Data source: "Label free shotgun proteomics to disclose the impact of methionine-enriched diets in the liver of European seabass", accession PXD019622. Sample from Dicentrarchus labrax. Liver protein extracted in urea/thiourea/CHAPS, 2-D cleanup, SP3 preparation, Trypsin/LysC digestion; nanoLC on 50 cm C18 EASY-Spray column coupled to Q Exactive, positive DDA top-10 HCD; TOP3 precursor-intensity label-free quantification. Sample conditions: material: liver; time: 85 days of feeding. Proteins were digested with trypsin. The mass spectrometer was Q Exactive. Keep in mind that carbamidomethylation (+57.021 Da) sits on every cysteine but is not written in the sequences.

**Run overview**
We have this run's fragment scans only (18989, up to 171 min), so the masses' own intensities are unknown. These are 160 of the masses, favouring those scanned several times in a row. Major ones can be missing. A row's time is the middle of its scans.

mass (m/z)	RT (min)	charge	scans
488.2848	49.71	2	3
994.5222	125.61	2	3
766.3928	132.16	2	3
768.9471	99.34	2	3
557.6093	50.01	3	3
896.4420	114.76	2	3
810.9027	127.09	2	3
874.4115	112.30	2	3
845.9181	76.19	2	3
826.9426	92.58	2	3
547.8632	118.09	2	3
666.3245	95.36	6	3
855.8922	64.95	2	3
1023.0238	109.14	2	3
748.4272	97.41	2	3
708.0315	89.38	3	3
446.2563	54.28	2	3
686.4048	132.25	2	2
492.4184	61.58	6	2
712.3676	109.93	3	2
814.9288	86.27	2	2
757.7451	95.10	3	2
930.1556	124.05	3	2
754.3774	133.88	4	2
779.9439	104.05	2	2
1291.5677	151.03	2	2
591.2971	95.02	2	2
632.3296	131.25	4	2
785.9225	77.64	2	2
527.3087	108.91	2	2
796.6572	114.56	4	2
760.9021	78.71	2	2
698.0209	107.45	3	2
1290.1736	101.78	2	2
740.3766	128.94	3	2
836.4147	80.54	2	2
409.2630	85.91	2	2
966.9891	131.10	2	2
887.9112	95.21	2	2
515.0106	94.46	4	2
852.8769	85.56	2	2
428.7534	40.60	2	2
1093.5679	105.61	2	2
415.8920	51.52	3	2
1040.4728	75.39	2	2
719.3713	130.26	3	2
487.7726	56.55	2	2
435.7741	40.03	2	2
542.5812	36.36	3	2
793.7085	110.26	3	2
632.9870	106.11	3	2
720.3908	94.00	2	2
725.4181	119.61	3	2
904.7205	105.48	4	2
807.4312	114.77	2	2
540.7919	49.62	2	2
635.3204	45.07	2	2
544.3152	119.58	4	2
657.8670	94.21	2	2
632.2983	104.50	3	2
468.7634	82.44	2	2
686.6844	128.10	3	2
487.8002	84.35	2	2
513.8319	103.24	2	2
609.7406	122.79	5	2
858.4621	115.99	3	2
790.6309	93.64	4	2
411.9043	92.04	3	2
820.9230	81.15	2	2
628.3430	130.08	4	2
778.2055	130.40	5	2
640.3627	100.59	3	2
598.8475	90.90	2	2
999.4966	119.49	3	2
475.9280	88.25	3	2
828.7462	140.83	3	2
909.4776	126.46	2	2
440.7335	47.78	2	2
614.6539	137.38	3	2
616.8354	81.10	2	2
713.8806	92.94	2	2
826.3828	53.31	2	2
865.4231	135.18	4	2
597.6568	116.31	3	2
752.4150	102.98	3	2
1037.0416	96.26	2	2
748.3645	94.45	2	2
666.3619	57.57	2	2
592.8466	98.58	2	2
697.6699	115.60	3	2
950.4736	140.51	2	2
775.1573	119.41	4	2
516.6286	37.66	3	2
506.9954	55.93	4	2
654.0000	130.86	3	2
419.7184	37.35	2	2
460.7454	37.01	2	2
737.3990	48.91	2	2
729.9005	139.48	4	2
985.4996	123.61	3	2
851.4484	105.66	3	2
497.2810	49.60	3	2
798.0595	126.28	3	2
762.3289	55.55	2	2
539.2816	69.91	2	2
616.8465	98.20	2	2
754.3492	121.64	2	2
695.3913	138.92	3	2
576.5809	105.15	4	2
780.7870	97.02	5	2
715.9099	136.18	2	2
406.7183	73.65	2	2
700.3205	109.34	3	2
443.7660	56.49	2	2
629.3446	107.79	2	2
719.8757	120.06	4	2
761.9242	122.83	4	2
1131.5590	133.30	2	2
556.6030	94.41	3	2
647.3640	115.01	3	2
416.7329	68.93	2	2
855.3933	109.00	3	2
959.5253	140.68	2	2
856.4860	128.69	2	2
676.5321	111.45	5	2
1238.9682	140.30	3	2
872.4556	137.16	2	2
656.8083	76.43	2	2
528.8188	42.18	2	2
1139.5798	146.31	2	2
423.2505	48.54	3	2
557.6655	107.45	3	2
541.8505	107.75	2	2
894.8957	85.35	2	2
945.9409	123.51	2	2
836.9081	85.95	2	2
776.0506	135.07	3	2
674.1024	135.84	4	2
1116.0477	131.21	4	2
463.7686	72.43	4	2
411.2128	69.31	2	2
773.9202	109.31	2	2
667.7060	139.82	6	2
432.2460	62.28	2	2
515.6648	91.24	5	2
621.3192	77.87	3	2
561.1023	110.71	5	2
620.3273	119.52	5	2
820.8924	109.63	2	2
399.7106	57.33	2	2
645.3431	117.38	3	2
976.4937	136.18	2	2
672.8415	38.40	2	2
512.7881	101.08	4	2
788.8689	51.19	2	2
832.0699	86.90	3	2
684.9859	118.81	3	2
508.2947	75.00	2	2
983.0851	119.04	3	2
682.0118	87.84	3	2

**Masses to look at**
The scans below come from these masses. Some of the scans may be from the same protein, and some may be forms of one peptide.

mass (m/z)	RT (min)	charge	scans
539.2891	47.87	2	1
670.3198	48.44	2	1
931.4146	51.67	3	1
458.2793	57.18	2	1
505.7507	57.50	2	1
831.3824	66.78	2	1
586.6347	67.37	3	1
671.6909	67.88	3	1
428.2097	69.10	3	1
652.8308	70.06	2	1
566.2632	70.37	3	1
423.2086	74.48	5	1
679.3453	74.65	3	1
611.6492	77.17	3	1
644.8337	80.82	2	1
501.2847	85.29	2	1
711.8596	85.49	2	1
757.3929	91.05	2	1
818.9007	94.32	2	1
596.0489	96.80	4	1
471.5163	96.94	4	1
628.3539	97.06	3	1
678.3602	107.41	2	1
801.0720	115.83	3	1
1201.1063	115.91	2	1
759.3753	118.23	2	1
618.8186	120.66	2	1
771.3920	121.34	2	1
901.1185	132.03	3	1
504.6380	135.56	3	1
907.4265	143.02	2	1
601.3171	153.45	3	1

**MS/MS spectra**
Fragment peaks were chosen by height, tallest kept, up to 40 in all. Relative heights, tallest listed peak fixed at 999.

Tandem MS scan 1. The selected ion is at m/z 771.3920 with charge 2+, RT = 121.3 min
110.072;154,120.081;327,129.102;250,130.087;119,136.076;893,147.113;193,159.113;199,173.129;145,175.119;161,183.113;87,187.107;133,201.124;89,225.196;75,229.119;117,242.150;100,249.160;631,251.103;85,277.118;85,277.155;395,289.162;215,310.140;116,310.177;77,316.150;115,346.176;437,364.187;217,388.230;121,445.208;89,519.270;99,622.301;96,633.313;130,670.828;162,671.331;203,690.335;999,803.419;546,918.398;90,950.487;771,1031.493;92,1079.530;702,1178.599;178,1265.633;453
Hits:
#1 LYSVEFLGNMVGGR: 0.99
Protein: Bleomycin hydrolase (A0A8C4E6G3)
Fragment matches: 120.08 = imm. F; 136.08 = imm. Y; 159.11 = SV-CO internal; 175.12 = y1; 187.11 = SV internal; 201.12 = VE-CO internal; 229.12 = VE internal; 249.16 = a2; 251.10 = YS internal; 277.12 = EF internal; 277.16 = b2; 289.16 = y3; 316.15 = SVE internal; 346.18 = b3-H2O; 364.19 = b3; 388.23 = y4; 519.27 = y5; 633.31 = y6; 690.34 = y7; 803.42 = y8; 950.49 = y9; 1079.53 = y10; 1178.60 = y11; 1265.63 = y12

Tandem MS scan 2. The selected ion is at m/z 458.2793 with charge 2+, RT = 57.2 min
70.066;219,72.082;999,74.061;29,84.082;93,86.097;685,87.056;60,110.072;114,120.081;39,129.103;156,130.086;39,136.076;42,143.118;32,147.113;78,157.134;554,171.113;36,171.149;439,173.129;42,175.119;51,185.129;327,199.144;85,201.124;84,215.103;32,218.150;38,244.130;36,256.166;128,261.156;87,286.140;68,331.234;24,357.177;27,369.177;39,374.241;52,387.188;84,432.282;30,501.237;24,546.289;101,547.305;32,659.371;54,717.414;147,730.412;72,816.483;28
Hits:
#1 VVGLDTIAK: 0.99
Protein: Myosin heavy chain 11 (myh11a, A0A8C4HPL7)
Fragment matches: 72.08 = imm. V; 74.06 = imm. T; 84.08 = imm. K-NH3; 86.10 = imm. L/I; 129.10 = y1-H2O; 130.09 = y1-NH3; 143.12 = GL-CO internal; 147.11 = y1; 157.13 = IA-CO internal; 171.11 = GL internal; 171.15 = a2; 185.13 = IA internal; 199.14 = b2; 201.12 = y2-NH3; 218.15 = y2; 256.17 = b3; 286.14 = GLD internal; 331.23 = y3; 387.19 = GLDT internal; 432.28 = y4; 547.31 = y5; 717.41 = y7; 816.48 = y8

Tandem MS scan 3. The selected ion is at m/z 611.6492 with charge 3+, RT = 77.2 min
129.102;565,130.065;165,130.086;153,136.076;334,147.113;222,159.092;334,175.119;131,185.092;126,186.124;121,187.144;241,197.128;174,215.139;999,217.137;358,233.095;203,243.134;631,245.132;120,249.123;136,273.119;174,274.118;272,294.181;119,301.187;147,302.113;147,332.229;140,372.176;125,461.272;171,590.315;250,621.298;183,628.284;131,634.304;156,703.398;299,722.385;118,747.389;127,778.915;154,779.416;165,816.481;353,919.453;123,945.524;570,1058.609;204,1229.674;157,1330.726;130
Hits:
#1 LEEMTGNIELLEEGKK: 0.99
Protein: Myosin heavy chain 11 (myh11a, A0A8C4HPL7)
Fragment matches: 129.10 = y1-H2O; 130.09 = y1-NH3; 147.11 = y1; 186.12 = GK internal; 215.14 = a2; 233.10 = MT internal; 243.13 = b2; 273.12 = TGN internal; 332.23 = y3; 372.18 = b3; 461.27 = y4; 590.32 = y5; 703.40 = y6; 722.39 = y13-H2O^2+; 816.48 = y7; 945.52 = y8; 1058.61 = y9; 1229.67 = y11; 1330.73 = y12

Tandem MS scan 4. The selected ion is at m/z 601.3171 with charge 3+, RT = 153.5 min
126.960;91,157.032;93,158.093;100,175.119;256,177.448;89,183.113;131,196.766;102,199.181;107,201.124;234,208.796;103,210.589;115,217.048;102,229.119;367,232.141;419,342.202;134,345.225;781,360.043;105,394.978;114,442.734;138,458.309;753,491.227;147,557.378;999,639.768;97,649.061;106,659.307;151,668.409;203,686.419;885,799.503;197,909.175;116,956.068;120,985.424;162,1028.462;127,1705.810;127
Hits:
#1 LDLMDAGTDALEVLLGR: 0.99
Protein: a variant or close relative of Dynamin-1-like protein (dnm1l, A0A8C4IMG3)
Fragment matches: 158.09 = y1-NH3; 175.12 = y1; 201.12 = a2; 229.12 = b2; 232.14 = y2; 342.20 = b3; 345.23 = y3; 458.31 = y4; 557.38 = y5; 659.31 = b6; 668.41 = y6-H2O; 686.42 = y6; 799.50 = y7; 985.42 = b10-H2O

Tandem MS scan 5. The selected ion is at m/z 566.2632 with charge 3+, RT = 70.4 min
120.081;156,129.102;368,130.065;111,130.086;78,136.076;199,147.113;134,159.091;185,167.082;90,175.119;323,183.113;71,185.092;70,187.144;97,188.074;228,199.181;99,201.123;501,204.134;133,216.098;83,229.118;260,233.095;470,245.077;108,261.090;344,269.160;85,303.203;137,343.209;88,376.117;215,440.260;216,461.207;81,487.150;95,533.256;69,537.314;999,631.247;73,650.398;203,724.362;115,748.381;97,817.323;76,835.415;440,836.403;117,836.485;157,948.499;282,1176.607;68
Hits:
#1 MEMEDIISSKDDVGK: 0.99
Protein: Myosin heavy chain 11 (myh11a, A0A8C4HPL7)
Fragment matches: 129.10 = y1-H2O; 130.09 = y1-NH3; 147.11 = y1; 204.13 = y2; 233.10 = a2; 261.09 = b2; 303.20 = y3; 376.12 = MED internal; 533.26 = y5; 748.38 = y7; 835.42 = y8; 948.50 = y9; 1176.61 = y11

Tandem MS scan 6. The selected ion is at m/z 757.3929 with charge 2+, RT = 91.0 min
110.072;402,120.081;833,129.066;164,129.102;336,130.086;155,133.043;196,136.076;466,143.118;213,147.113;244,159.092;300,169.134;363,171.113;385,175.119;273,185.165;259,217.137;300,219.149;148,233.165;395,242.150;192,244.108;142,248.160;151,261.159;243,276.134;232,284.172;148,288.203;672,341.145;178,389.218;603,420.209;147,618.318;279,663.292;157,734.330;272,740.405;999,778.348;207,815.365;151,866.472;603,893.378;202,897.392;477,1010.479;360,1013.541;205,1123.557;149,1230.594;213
Hits:
#1 GLLGCFPDTIGVHK: 0.90
Protein: Sorting nexin (snx9b, A0A8C4GTW9)
Fragment matches: 110.07 = imm. H; 120.08 = imm. F; 129.10 = y1-H2O; 130.09 = y1-NH3; 133.04 = imm. C(cam); 143.12 = a2; 147.11 = y1; 171.11 = b2; 284.17 = y2; 866.47 = y8; 1013.54 = y9

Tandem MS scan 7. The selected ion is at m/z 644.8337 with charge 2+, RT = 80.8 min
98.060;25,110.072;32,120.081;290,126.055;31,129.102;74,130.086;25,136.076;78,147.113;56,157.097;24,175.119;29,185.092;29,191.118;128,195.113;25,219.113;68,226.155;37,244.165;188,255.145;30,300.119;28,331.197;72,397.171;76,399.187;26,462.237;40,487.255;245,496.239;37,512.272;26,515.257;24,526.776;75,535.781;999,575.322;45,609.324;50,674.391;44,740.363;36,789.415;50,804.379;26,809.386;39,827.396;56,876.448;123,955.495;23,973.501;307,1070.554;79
Hits:
#1 FAPPSDVLMSPK: 0.99
Protein: Lysosome membrane protein 2 (scarb2a, A0A8C4DEG6)
Fragment matches: 120.08 = imm. F; 129.10 = y1-H2O; 130.09 = y1-NH3; 147.11 = y1; 157.10 = PS-CO internal; 185.09 = PS internal; 191.12 = a2; 195.11 = PP internal; 219.11 = b2; 226.16 = y2-H2O; 244.17 = y2; 300.12 = PSD internal; 331.20 = y3; 397.17 = PPSD internal; 399.19 = PSDV internal; 462.24 = y4; 487.26 = y9^2+; 496.24 = PPSDV internal; 512.27 = PSDVL internal; 526.78 = y10-H2O^2+; 535.78 = y10^2+; 575.32 = y5; 609.32 = PPSDVL internal; 674.39 = y6; 789.42 = y7; 876.45 = y8; 955.50 = y9-H2O; 973.50 = y9; 1070.55 = y10

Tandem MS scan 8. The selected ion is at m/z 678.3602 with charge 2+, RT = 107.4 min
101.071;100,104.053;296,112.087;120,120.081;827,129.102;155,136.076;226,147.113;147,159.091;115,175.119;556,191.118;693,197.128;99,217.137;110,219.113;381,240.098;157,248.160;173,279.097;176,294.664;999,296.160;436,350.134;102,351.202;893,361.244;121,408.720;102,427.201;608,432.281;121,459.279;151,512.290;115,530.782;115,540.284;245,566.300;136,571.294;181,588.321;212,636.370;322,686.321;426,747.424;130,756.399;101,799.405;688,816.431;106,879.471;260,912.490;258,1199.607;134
Hits:
#1 (pyro)-QLAMILDEQRR: 0.99
Protein: Lectin, mannose-binding, 1 (lman1, A0A8C4H2J1)
Fragment matches: 101.07 = imm. Q; 104.05 = imm. M; 112.09 = imm. R-NH3; 175.12 = y1; 197.13 = a2; 296.16 = b3; 408.72 = y6^2+; 427.20 = b4; 459.28 = y3; 512.29 = a5; 530.78 = y8^2+; 540.28 = b5; 566.30 = y9^2+; 571.29 = y4-NH3; 588.32 = y4; 686.32 = y5-NH3; 799.41 = y6-NH3; 816.43 = y6; 912.49 = y7-NH3
Probable co-eluting peptide: AFEQGWGFALTK, 2+, precursor 677.84. Ions: 147.11 = y1; 219.11 = b2; 248.16 = y2; 361.24 = y3; 432.28 = y4; 636.37 = y6; 879.47 = y8

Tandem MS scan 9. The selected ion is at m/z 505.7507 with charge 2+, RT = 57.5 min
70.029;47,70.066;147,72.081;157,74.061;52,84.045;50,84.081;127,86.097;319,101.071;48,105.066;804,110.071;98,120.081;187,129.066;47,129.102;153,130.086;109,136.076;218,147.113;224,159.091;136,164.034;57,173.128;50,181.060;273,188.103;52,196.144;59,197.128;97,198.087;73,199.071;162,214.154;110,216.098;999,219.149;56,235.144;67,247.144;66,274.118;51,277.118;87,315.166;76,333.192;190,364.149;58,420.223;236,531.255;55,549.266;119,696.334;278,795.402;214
Hits:
#1 SQVFESWK: 0.99
Protein: Lysosome membrane protein 2 (scarb2a, A0A8C4DEG6)
Fragment matches: 72.08 = imm. V; 84.05 = imm. E-H2O; 84.08 = imm. K-NH3; 101.07 = imm. Q; 120.08 = imm. F; 129.10 = y1-H2O; 130.09 = y1-NH3; 147.11 = y1; 159.09 = imm. W; 188.10 = a2; 198.09 = b2-H2O; 199.07 = b2-NH3; 216.10 = b2; 219.15 = VF-CO internal; 247.14 = VF internal; 274.12 = SW internal; 277.12 = FE internal; 315.17 = b3; 333.19 = y2; 364.15 = FES internal; 420.22 = y3; 531.26 = y4-H2O; 549.27 = y4; 696.33 = y5; 795.40 = y6

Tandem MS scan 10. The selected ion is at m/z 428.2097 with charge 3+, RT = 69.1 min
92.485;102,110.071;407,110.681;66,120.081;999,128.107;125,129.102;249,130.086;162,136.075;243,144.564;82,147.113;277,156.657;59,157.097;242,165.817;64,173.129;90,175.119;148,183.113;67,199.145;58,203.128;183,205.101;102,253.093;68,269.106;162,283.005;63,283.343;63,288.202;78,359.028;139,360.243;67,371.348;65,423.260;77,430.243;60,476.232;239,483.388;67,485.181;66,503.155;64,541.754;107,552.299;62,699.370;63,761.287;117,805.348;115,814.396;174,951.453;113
Hits:
#1 VTMHDFEYLK: 0.99
Protein: RAC-alpha serine/threonine-protein kinase (akt1, A0A8C4DB73)
Fragment matches: 110.07 = imm. H; 120.08 = imm. F; 129.10 = y1-H2O; 130.09 = y1-NH3; 136.08 = imm. Y; 147.11 = y1; 173.13 = a2; 183.11 = b2-H2O; 253.09 = HD internal; 269.11 = MH internal; 423.26 = y3; 476.23 = y7^2+; 485.18 = TMHD internal; 541.75 = y8^2+; 552.30 = y4; 699.37 = y5; 814.40 = y6; 951.45 = y7

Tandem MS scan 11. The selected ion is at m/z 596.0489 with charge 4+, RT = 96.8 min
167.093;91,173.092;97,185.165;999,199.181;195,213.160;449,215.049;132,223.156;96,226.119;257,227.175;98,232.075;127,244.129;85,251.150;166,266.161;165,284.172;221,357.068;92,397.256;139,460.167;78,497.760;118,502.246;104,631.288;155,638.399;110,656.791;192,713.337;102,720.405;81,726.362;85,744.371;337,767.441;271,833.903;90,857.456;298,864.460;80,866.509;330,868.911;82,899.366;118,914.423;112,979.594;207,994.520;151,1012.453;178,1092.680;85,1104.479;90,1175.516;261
Hits: none found

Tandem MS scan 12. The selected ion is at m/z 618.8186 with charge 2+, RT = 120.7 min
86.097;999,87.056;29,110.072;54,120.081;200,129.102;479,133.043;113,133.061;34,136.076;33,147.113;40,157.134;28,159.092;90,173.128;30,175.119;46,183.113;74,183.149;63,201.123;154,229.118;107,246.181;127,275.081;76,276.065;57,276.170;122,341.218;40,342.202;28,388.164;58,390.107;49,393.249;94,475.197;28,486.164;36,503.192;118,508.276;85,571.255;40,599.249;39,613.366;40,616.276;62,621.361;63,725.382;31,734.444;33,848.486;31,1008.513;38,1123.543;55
Hits:
#1 IDCNLLDFKV: 0.99
Protein: V-type proton ATPase subunit C (A0A8C4FGV5)
Fragment matches: 86.10 = imm. L/I; 87.06 = imm. N; 120.08 = imm. F; 133.04 = imm. C(cam); 201.12 = a2; 229.12 = b2; 246.18 = y2; 275.08 = CN internal; 276.07 = DC internal; 276.17 = FK internal; 341.22 = NLL internal; 342.20 = LLD internal; 388.16 = CNL internal; 390.11 = DCN internal; 393.25 = y3; 475.20 = a4; 486.16 = b4-NH3; 503.19 = b4; 508.28 = y4; 599.25 = b5-NH3; 616.28 = b5; 621.36 = y5; 734.44 = y6; 848.49 = y7; 1008.51 = y8; 1123.54 = y9

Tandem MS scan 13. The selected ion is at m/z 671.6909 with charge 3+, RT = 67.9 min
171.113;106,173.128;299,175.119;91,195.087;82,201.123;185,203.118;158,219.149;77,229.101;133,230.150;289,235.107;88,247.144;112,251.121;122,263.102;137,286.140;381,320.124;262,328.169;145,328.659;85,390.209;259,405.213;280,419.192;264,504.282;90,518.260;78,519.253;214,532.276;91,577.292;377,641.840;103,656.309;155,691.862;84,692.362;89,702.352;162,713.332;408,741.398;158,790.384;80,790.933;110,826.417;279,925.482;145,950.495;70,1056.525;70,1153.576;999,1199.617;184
Hits:
#1 IGDFVVTKPMVLGHEASGR: 0.99
Protein: Sorbitol dehydrogenase (sord, A0A8P4G1G2)
Fragment matches: 171.11 = b2; 173.13 = VT-CO internal; 175.12 = y1; 195.09 = GH internal; 201.12 = VT internal; 219.15 = FV-CO internal; 229.10 = PM internal; 230.15 = TK internal; 235.11 = DF-CO internal; 247.14 = FV internal; 251.12 = y5-H2O^2+; 263.10 = DF internal; 286.14 = b3; 320.12 = GDF internal; 328.17 = PMV internal; 328.66 = y6^2+; 390.21 = y4; 419.19 = GDFV internal; 504.28 = a5; 519.25 = y5; 532.28 = b5; 577.29 = y11^2+; 656.31 = y6; 691.86 = y13^2+; 692.36 = y13^2+ isotope; 713.33 = y7; 741.40 = y14^2+; 790.93 = y15^2+; 826.42 = y8; 925.48 = y9; 950.50 = y18^2+; 1056.53 = y10; 1153.58 = y11

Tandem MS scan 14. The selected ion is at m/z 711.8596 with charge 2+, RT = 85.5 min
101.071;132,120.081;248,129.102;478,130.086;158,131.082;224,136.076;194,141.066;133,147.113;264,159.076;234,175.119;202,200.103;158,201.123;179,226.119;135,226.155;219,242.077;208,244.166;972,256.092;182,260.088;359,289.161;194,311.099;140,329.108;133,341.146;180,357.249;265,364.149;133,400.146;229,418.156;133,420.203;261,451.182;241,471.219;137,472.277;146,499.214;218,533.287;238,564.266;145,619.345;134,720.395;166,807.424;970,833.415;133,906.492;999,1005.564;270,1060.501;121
Hits:
#1 ASDGSVVSTFDLPK: 0.99
Protein: Eukaryotic translation initiation factor 2A (eif2a, A0A8C4GH77)
Fragment matches: 120.08 = imm. F; 129.10 = y1-H2O; 130.09 = y1-NH3; 131.08 = a2; 141.07 = b2-H2O; 147.11 = y1; 159.08 = b2; 226.16 = y2-H2O; 242.08 = SDG-H2O internal; 244.17 = y2; 256.09 = b3-H2O; 260.09 = SDG internal; 357.25 = y3; 364.15 = TFD internal; 400.15 = b5-H2O; 418.16 = b5; 451.18 = STFD internal; 472.28 = y4; 499.21 = b6-H2O; 619.35 = y5; 720.40 = y6; 807.42 = y7; 906.49 = y8; 1005.56 = y9

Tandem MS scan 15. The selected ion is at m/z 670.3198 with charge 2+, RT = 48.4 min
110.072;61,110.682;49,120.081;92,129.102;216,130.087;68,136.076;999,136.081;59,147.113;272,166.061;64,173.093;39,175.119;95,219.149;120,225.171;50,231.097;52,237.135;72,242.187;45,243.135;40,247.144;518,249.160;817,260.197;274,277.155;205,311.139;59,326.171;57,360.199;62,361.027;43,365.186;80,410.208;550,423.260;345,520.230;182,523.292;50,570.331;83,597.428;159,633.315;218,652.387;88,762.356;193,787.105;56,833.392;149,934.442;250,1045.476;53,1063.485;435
Hits:
#1 YIETAELCGGAR: 0.99
Protein: Dynamin-1-like protein (dnm1l, A0A8C4IMG3)
Fragment matches: 136.08 = imm. Y; 173.09 = TA internal; 175.12 = y1; 231.10 = ET internal; 243.14 = IE internal; 249.16 = a2; 277.16 = b2; 360.20 = y4; 520.23 = y5; 633.32 = y6; 762.36 = y7; 833.39 = y8; 934.44 = y9; 1045.48 = y10-H2O; 1063.49 = y10

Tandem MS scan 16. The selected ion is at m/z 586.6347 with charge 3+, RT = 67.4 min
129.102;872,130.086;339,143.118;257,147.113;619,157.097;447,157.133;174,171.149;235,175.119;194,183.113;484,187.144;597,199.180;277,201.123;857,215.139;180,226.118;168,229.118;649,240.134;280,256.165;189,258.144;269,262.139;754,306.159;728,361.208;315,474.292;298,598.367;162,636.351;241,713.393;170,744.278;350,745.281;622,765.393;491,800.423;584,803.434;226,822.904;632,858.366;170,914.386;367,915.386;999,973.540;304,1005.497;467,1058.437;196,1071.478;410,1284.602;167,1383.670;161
Hits:
#1 LDEEEERAQALLVDK: 0.99
Protein: Myosin heavy chain 11 (myh11a, A0A8C4HPL7)
Fragment matches: 129.10 = y1-H2O; 130.09 = y1-NH3; 147.11 = y1; 201.12 = a2; 229.12 = b2; 262.14 = y2; 361.21 = y3; 474.29 = y4; 636.35 = y11^2+; 745.28 = b6; 765.39 = y13^2+; 822.90 = y14^2+; 1284.60 = b11

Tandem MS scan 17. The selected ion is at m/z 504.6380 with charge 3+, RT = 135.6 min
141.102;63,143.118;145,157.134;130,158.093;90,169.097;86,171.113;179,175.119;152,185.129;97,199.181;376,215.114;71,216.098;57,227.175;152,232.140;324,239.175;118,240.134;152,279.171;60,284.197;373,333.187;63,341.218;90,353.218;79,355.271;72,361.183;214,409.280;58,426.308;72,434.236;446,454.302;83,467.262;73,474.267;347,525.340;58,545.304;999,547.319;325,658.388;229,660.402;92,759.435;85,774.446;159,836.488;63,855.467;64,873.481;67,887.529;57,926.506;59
Hits: none found

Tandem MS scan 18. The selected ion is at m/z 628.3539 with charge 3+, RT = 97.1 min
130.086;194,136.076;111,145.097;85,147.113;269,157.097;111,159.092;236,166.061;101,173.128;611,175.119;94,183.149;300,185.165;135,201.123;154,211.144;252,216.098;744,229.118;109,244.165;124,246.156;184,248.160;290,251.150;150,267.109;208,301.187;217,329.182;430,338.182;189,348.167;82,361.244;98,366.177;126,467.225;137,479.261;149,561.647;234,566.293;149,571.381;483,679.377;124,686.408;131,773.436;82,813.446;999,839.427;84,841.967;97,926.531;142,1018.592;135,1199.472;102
Hits:
#1 TVHEVLWGFKDPLLTK: 0.99
Protein: Lysosome membrane protein 2 (scarb2a, A0A8C4DEG6)
Fragment matches: 130.09 = y1-NH3; 147.11 = y1; 159.09 = imm. W; 173.13 = a2; 201.12 = b2; 248.16 = y2; 338.18 = b3; 348.17 = VHE-H2O internal; 361.24 = y3; 366.18 = VHE internal; 467.23 = b4; 479.26 = HEVL internal; 561.65 = y14^3+; 566.29 = b5; 571.38 = y5; 679.38 = b6; 686.41 = y6; 773.44 = y13^2+; 841.97 = y14^2+; 1018.59 = y9

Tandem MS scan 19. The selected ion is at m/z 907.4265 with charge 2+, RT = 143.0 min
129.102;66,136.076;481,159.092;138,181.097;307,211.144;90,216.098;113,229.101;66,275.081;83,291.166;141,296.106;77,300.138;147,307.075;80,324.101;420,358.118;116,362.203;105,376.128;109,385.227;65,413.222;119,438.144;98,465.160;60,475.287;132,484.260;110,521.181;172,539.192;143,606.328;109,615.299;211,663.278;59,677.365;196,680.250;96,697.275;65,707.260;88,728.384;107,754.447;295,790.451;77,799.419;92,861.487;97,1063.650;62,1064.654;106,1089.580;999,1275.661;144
Hits:
#1 YCNTWPMAIAMLASGK: 0.99
Protein: Sorbitol dehydrogenase (sord, A0A8P4G1G2)
Fragment matches: 129.10 = y1-H2O; 136.08 = imm. Y; 159.09 = imm. W; 216.10 = NT internal; 229.10 = PM internal; 275.08 = CN internal; 291.17 = y3; 296.11 = a2; 300.14 = PMA internal; 324.10 = b2; 358.12 = CNT-H2O internal; 362.20 = y4; 376.13 = CNT internal; 413.22 = PMAI internal; 438.14 = b3; 475.29 = y5; 484.26 = PMAIA internal; 521.18 = b4-H2O; 539.19 = b4; 606.33 = y6; 615.30 = PMAIAM internal; 677.37 = y7; 707.26 = b5-H2O; 790.45 = y8; 861.49 = y9; 1089.58 = y11; 1275.66 = y12

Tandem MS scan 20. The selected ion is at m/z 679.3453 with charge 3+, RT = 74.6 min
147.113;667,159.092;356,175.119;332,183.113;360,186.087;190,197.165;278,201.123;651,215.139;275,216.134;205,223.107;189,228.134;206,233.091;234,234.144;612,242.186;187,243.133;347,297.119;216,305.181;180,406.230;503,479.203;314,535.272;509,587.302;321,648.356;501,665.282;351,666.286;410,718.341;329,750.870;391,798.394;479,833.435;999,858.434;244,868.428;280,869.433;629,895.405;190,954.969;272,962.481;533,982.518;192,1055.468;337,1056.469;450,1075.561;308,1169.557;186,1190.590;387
Hits:
#1 KLETDMKDLEGQIETASK: 0.99
Protein: Myosin heavy chain 11 (myh11a, A0A8C4HPL7)
Fragment matches: 147.11 = y1; 186.09 = GQ internal; 215.14 = LE-CO internal; 216.13 = y2-H2O; 234.14 = y2; 242.19 = b2; 243.13 = LE internal; 305.18 = y3; 406.23 = y4; 535.27 = y5; 587.30 = b5; 648.36 = y6; 718.34 = b6; 833.44 = y8; 962.48 = y9; 1075.56 = y10; 1190.59 = y11

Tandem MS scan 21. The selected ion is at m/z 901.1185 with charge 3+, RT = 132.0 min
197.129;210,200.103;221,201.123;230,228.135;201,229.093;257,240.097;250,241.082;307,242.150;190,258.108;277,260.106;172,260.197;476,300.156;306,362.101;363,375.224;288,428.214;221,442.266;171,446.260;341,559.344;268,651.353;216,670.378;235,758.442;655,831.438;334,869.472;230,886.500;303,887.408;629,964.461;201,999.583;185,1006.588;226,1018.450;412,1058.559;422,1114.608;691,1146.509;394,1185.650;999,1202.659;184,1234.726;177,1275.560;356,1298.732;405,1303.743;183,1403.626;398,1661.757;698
Hits:
#1 KLEAESNDMQEQIADLQAQIADLK: 0.99
Protein: Myosin heavy chain 11 (myh11a, A0A8C4HPL7)
Fragment matches: 200.10 = QA internal; 240.10 = QE-H2O internal; 242.15 = QI internal; 258.11 = QE internal; 260.11 = MQ internal; 260.20 = y2; 300.16 = IAD internal; 375.22 = y3; 428.21 = QIAD internal; 442.27 = b4; 446.26 = y4; 559.34 = y5; 670.38 = y6-NH3; 758.44 = y7; 869.47 = y8-NH3; 886.50 = y8; 887.41 = b8; 999.58 = y9; 1018.45 = b9; 1114.61 = y10; 1146.51 = b10; 1185.65 = y11; 1275.56 = b11; 1298.73 = y12

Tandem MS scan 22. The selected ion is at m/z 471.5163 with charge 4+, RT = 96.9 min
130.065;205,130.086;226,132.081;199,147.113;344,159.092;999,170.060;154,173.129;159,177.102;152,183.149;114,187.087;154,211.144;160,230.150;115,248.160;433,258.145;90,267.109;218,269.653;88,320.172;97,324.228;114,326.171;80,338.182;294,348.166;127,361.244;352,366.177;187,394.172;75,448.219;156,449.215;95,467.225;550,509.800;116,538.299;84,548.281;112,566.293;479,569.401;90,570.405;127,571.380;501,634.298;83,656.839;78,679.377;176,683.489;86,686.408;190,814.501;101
The same neutral mass as scan 18, at another charge and at about the same time. Shared peaks include scan 18's b4, b5, b6, y1, y2, y3, y5 and y6.
Hits:
#1 TVHEVLWGFKDPLLTK: 0.99
Protein: Lysosome membrane protein 2 (scarb2a, A0A8C4DEG6)
Fragment matches: 130.09 = y1-NH3; 147.11 = y1; 159.09 = imm. W; 173.13 = a2; 183.15 = PL-CO internal; 211.14 = PL internal; 230.15 = y2-H2O; 248.16 = y2; 267.11 = HE internal; 320.17 = b3-H2O; 324.23 = PLL internal; 326.17 = DPL internal; 338.18 = b3; 348.17 = VHE-H2O internal; 361.24 = y3; 366.18 = VHE internal; 448.22 = GFKD internal; 449.22 = b4-H2O; 467.23 = b4; 509.80 = y9^2+; 538.30 = a5; 548.28 = b5-H2O; 566.29 = b5; 571.38 = y5; 656.84 = b11^2+; 679.38 = b6; 686.41 = y6; 814.50 = y7

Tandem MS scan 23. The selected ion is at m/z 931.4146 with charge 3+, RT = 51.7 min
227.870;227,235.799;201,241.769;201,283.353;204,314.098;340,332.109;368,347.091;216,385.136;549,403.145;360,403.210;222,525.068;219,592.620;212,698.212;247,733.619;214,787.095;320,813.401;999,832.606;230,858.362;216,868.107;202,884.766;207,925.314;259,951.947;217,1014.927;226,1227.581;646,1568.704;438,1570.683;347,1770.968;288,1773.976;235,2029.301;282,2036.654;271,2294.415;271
Hits:
#1 DDTAYTQVSDKPDEPSETPANQPMR: 0.90
Protein: Lysosome membrane protein 2 (scarb2a, A0A8C4DEG6)
Fragment matches: 314.10 = b3-H2O; 332.11 = b3; 385.14 = b4-H2O; 403.15 = b4; 403.21 = y3; 813.40 = y7; 1227.58 = y11; 1568.70 = y14

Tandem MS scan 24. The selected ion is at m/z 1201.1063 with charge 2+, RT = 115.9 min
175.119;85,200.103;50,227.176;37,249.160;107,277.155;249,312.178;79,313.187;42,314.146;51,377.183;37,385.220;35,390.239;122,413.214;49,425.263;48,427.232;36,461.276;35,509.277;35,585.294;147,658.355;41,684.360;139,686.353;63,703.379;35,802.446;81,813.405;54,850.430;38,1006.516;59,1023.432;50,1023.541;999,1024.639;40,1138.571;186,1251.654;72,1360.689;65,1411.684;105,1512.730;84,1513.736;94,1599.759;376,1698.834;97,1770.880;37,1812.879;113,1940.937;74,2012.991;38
Hits:
#1 YLLAQNVSTCIDPLEVCLHR: 0.99
Protein: Bleomycin hydrolase (A0A8C4E6G3)
Fragment matches: 175.12 = y1; 200.10 = AQ internal; 227.18 = LL internal; 249.16 = a2; 277.16 = b2; 312.18 = y2; 313.19 = LAQ internal; 314.15 = AQN internal; 390.24 = b3; 413.21 = AQNV internal; 425.26 = y3; 427.23 = LAQN internal; 461.28 = b4; 585.29 = y4; 684.36 = y5; 686.35 = b6-NH3; 703.38 = b6; 802.45 = b7; 813.41 = y6; 1006.52 = y8-NH3; 1023.54 = y8; 1138.57 = y9; 1251.65 = y10; 1411.68 = y11; 1512.73 = y12; 1513.74 = y12 isotope; 1599.76 = y13; 1698.83 = y14; 1812.88 = y15; 1940.94 = y16

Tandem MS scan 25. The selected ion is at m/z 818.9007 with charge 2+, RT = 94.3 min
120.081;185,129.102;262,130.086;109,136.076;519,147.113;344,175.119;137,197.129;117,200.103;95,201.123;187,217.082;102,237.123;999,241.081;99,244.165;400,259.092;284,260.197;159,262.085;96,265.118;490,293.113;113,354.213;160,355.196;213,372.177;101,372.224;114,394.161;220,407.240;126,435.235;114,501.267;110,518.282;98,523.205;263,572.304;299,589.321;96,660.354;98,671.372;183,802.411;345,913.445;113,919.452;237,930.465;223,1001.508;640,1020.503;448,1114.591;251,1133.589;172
Hits:
#1 TYEEIAQMVAEQPK: 0.99
Protein: Sorting nexin (snx9b, A0A8C4GTW9)
Fragment matches: 129.10 = y1-H2O; 130.09 = y1-NH3; 136.08 = imm. Y; 147.11 = y1; 200.10 = AQ internal; 237.12 = a2; 241.08 = EE-H2O internal; 244.17 = y2; 259.09 = EE internal; 265.12 = b2; 293.11 = YE internal; 354.21 = y3-H2O; 355.20 = y3-NH3; 372.18 = EEI internal; 372.22 = y3; 394.16 = b3; 501.27 = y4; 523.21 = b4; 572.30 = y5; 671.37 = y6; 802.41 = y7; 913.45 = y8-NH3; 930.47 = y8; 1001.51 = y9; 1114.59 = y10

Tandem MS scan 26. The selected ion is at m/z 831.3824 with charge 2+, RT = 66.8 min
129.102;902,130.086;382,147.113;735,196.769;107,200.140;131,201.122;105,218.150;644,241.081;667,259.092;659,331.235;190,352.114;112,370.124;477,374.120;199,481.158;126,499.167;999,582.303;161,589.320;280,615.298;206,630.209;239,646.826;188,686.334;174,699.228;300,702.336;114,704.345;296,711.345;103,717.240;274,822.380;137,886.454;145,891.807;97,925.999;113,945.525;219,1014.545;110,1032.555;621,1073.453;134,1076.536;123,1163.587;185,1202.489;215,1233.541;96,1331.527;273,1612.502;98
Hits:
#1 (pyro)-QEEEMSLKDEELAK: 0.99
Protein: Myosin heavy chain 11 (myh11a, A0A8C4HPL7)
Fragment matches: 129.10 = y1-H2O; 130.09 = y1-NH3; 147.11 = y1; 200.14 = y2-H2O; 201.12 = y2-NH3; 218.15 = y2; 241.08 = b2; 259.09 = EE internal; 331.24 = y3; 352.11 = b3-H2O; 370.12 = b3; 374.12 = DEE internal; 481.16 = b4-H2O; 499.17 = b4; 582.30 = y10^2+; 589.32 = y5; 630.21 = b5; 646.83 = y11^2+; 686.33 = y6-H2O; 699.23 = b6-H2O; 702.34 = y12-H2O^2+; 704.35 = y6; 711.35 = y12^2+; 717.24 = b6; 822.38 = parent-H2O^2+; 945.53 = y8; 1014.55 = y9-H2O; 1032.56 = y9; 1073.45 = b9; 1163.59 = y10; 1202.49 = b10; 1331.53 = b11

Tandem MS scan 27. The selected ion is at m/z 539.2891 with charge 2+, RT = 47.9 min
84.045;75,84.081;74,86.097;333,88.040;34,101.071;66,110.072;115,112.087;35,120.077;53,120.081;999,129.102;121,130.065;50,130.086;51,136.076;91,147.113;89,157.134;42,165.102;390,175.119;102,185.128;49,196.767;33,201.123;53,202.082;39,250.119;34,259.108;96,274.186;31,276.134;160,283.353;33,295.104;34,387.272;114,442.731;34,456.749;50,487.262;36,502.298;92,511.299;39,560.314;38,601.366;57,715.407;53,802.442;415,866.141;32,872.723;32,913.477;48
Hits:
#1 FQSNVDIVR: 0.99
Protein: Aconitate hydratase, mitochondrial (ACO2, E6ZGM6)
Fragment matches: 84.05 = imm. Q-NH3; 86.10 = imm. L/I; 88.04 = imm. D; 101.07 = imm. Q; 112.09 = imm. R-NH3; 120.08 = imm. F; 175.12 = y1; 202.08 = SN internal; 259.11 = b2-NH3; 274.19 = y2; 276.13 = b2; 387.27 = y3; 456.75 = y8-H2O^2+; 502.30 = y4; 601.37 = y5; 715.41 = y6; 802.44 = y7; 913.48 = y8-NH3

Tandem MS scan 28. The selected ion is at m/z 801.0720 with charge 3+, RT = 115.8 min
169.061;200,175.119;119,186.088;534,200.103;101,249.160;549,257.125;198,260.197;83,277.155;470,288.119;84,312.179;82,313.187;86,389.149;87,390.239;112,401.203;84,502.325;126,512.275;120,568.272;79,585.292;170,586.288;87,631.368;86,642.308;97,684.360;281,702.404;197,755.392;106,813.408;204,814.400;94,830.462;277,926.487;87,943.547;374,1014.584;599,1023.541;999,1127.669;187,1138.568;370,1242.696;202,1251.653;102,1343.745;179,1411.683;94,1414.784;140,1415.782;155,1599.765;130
The same neutral mass as scan 24, at another charge and at about the same time. The peaks in common include scan 24's y4, y5, y6, y8, y9, y10, y11 and y13.
Hits:
#1 YLLAQNVSTCIDPLEVCLHR: 0.99
Protein: Bleomycin hydrolase (A0A8C4E6G3)
Fragment matches: 175.12 = y1; 200.10 = AQ internal; 249.16 = a2; 277.16 = b2; 312.18 = y2; 313.19 = LAQ internal; 389.15 = CID internal; 390.24 = b3; 512.28 = y8^2+; 568.27 = y4-NH3; 585.29 = y4; 684.36 = y5; 813.41 = y6; 926.49 = y7; 1023.54 = y8; 1138.57 = y9; 1251.65 = y10; 1411.68 = y11; 1599.77 = y13
Probable co-eluting peptide: GQATDIAIQAEEILK, 2+, precursor 800.43. Ions: 186.09 = b2; 257.13 = b3; 260.20 = y2; 502.33 = y4; 586.29 = b6; 631.37 = y5; 702.40 = y6; 830.46 = y7; 943.55 = y8; 1014.58 = y9; 1127.67 = y10; 1242.70 = y11; 1343.75 = y12; 1414.78 = y13

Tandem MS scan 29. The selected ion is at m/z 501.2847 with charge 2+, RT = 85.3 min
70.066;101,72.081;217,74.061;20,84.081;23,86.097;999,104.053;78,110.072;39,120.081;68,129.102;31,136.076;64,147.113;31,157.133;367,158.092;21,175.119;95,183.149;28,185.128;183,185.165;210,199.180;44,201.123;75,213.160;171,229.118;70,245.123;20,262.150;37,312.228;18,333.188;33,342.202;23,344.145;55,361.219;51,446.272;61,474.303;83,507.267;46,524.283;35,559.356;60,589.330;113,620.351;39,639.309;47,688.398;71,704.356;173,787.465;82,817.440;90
Hits:
#1 ALIDDIVSR: 0.99
Protein: K Homology domain-containing protein (A0A8P4KHU1)
Fragment matches: 72.08 = imm. V; 86.10 = imm. L/I; 157.13 = a2; 158.09 = y1-NH3; 175.12 = y1; 185.13 = b2; 201.12 = ID-CO internal; 229.12 = ID internal; 245.12 = y2-NH3; 262.15 = y2; 342.20 = LID internal; 344.15 = IDD internal; 361.22 = y3; 474.30 = y4; 589.33 = y5; 704.36 = y6; 817.44 = y7
Probable co-eluting peptide: VLVEILASR, 2+, precursor 500.31. Ions: 213.16 = b2; 312.23 = b3; 333.19 = y3; 446.27 = y4; 559.36 = y5; 688.40 = y6; 787.47 = y7

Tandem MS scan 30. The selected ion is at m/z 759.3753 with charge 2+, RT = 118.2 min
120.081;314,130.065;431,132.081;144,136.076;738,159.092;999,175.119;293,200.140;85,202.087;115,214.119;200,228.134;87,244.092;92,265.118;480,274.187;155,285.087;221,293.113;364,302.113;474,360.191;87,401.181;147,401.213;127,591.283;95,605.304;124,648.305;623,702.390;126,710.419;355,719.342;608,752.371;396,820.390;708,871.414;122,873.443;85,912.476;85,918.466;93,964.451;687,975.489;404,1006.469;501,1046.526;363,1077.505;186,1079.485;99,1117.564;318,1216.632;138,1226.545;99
Hits:
#1 WDVAAGSELWEVR: 0.99
Protein: Eukaryotic translation initiation factor 2A (eif2a, A0A8C4GH77)
Fragment matches: 159.09 = imm. W; 175.12 = y1; 274.19 = y2; 302.11 = b2; 401.18 = b3; 702.39 = y5; 918.47 = y7; 975.49 = y8; 1046.53 = y9; 1117.56 = y10; 1216.63 = y11; 1226.55 = b11-H2O

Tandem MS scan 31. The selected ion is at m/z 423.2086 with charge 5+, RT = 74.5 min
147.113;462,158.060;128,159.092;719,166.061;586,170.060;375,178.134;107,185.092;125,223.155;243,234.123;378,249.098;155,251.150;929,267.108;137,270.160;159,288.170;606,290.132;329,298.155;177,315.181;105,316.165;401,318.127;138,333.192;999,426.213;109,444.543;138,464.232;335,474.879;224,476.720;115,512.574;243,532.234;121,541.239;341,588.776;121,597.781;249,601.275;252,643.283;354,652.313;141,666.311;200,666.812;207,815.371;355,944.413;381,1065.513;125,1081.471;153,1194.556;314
Hits:
#1 IHSMRPEVDEHFGLMWK: 0.99
Protein: Lysosome membrane protein 2 (scarb2a, A0A8C4DEG6)
Fragment matches: 147.11 = y1; 159.09 = imm. W; 223.16 = a2; 249.10 = EH-H2O internal; 251.15 = b2; 267.11 = EH internal; 290.13 = MW-CO internal; 315.18 = y2-H2O; 316.17 = y2-NH3; 318.13 = MW internal; 333.19 = y2; 426.21 = b7^2+; 444.54 = b11^3+; 464.23 = y3; 512.57 = b13^3+; 588.78 = b10-H2O^2+; 597.78 = b10^2+; 666.31 = b11^2+; 666.81 = b11^2+ isotope; 1065.51 = b9; 1194.56 = b10

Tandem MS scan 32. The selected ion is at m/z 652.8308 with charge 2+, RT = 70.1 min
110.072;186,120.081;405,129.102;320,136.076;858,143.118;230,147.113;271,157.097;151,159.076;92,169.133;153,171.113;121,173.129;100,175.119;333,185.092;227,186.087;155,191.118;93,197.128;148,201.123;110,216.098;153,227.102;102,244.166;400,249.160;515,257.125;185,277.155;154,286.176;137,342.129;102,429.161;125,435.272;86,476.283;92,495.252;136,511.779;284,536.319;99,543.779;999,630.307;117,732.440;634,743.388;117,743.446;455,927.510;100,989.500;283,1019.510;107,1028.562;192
Compared with scan 7, this peptide measures about 15.99 Da heavier. Shared peaks include that scan's y1 and y2. Moved by the same mass, divided by the ion's charge: that scan's y9 to 989.50, y9^2+ to 495.25, y10^2+ to 543.78.
Hits:
#1 FAPPSDVLM(ox)SPK: 0.90
Protein: Lysosome membrane protein 2 (scarb2a, A0A8C4DEG6)
Fragment matches: 120.08 = imm. F; 129.10 = y1-H2O; 147.11 = y1; 191.12 = a2; 244.17 = y2; 495.25 = y9^2+; 511.78 = y10-CH4SO^2+; 543.78 = y10^2+; 989.50 = y9

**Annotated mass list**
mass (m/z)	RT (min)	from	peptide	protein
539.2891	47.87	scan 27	FQSNVDIVR	ACO2
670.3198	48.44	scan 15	YIETAELCGGAR	dnm1l
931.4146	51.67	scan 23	DDTAYTQVSDKPDEPSETPANQPMR	scarb2a
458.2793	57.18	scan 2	VVGLDTIAK	myh11a
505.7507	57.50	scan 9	SQVFESWK	scarb2a
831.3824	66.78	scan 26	(pyro)-QEEEMSLKDEELAK	myh11a
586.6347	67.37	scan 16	LDEEEERAQALLVDK	myh11a
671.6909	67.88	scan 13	IGDFVVTKPMVLGHEASGR	sord
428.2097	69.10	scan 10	VTMHDFEYLK	akt1
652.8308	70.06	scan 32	FAPPSDVLM(ox)SPK	scarb2a
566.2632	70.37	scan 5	MEMEDIISSKDDVGK	myh11a
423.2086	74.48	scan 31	IHSMRPEVDEHFGLMWK	scarb2a
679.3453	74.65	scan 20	KLETDMKDLEGQIETASK	myh11a
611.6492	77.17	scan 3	LEEMTGNIELLEEGKK	myh11a
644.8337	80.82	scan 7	FAPPSDVLMSPK	scarb2a
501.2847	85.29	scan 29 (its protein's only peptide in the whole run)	ALIDDIVSR	K Homology domain-containing protein (A0A8P4KHU1) (rests on one peptide)
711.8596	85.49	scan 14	ASDGSVVSTFDLPK	eif2a
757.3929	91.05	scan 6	GLLGCFPDTIGVHK	snx9b
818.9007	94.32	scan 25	TYEEIAQMVAEQPK	snx9b
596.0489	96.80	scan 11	unassigned	-
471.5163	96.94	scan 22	TVHEVLWGFKDPLLTK	scarb2a
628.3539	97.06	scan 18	TVHEVLWGFKDPLLTK	scarb2a
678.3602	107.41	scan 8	(pyro)-QLAMILDEQRR	lman1
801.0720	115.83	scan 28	YLLAQNVSTCIDPLEVCLHR	Bleomycin hydrolase (A0A8C4E6G3)
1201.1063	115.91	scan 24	YLLAQNVSTCIDPLEVCLHR	Bleomycin hydrolase (A0A8C4E6G3)
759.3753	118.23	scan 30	WDVAAGSELWEVR	eif2a
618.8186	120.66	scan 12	IDCNLLDFKV	V-type proton ATPase subunit C (A0A8C4FGV5)
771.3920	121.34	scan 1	LYSVEFLGNMVGGR	Bleomycin hydrolase (A0A8C4E6G3)
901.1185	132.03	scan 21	KLEAESNDMQEQIADLQAQIADLK	myh11a
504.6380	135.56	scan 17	unassigned	-
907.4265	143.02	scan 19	YCNTWPMAIAMLASGK	sord
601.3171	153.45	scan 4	LDLMDAGTDALEVLLGR	a variant or close relative of dnm1l

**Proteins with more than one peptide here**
- Scans 1, 24 and 28: 2 peptides of Bleomycin hydrolase (A0A8C4E6G3). These scans cover residues 31-50 and 290-303 of its 460 residues.
- Scans 2, 3, 5, 16, 20, 21 and 26: 7 peptides of Myosin heavy chain 11 (myh11a, A0A8C4HPL7). These scans cover residues 632-640, 857-870, 938-952, 1066-1089, 1387-1402, 1518-1532 and 1628-1645 of its 1943 residues.
- Scans 4 and 15: 2 peptides of Dynamin-1-like protein (dnm1l, A0A8C4IMG3) or of its close relatives.
- Scans 6 and 25: 2 peptides of Sorting nexin (snx9b, A0A8C4GTW9). These scans cover residues 504-517 and 532-545 of its 629 residues.
- Scans 7, 9, 18, 22, 23, 31 and 32: 5 peptides of Lysosome membrane protein 2 (scarb2a, A0A8C4DEG6). These scans cover residues 49-56, 176-208, 299-310 and 491-515 of its 530 residues.
- Scans 13 and 19: 2 peptides of Sorbitol dehydrogenase (sord, A0A8P4G1G2). These scans cover residues 53-71 and 297-312 of its 354 residues.
- Scans 14 and 30: 2 peptides of Eukaryotic translation initiation factor 2A (eif2a, A0A8C4GH77). These scans cover residues 63-76 and 399-411 of its 845 residues.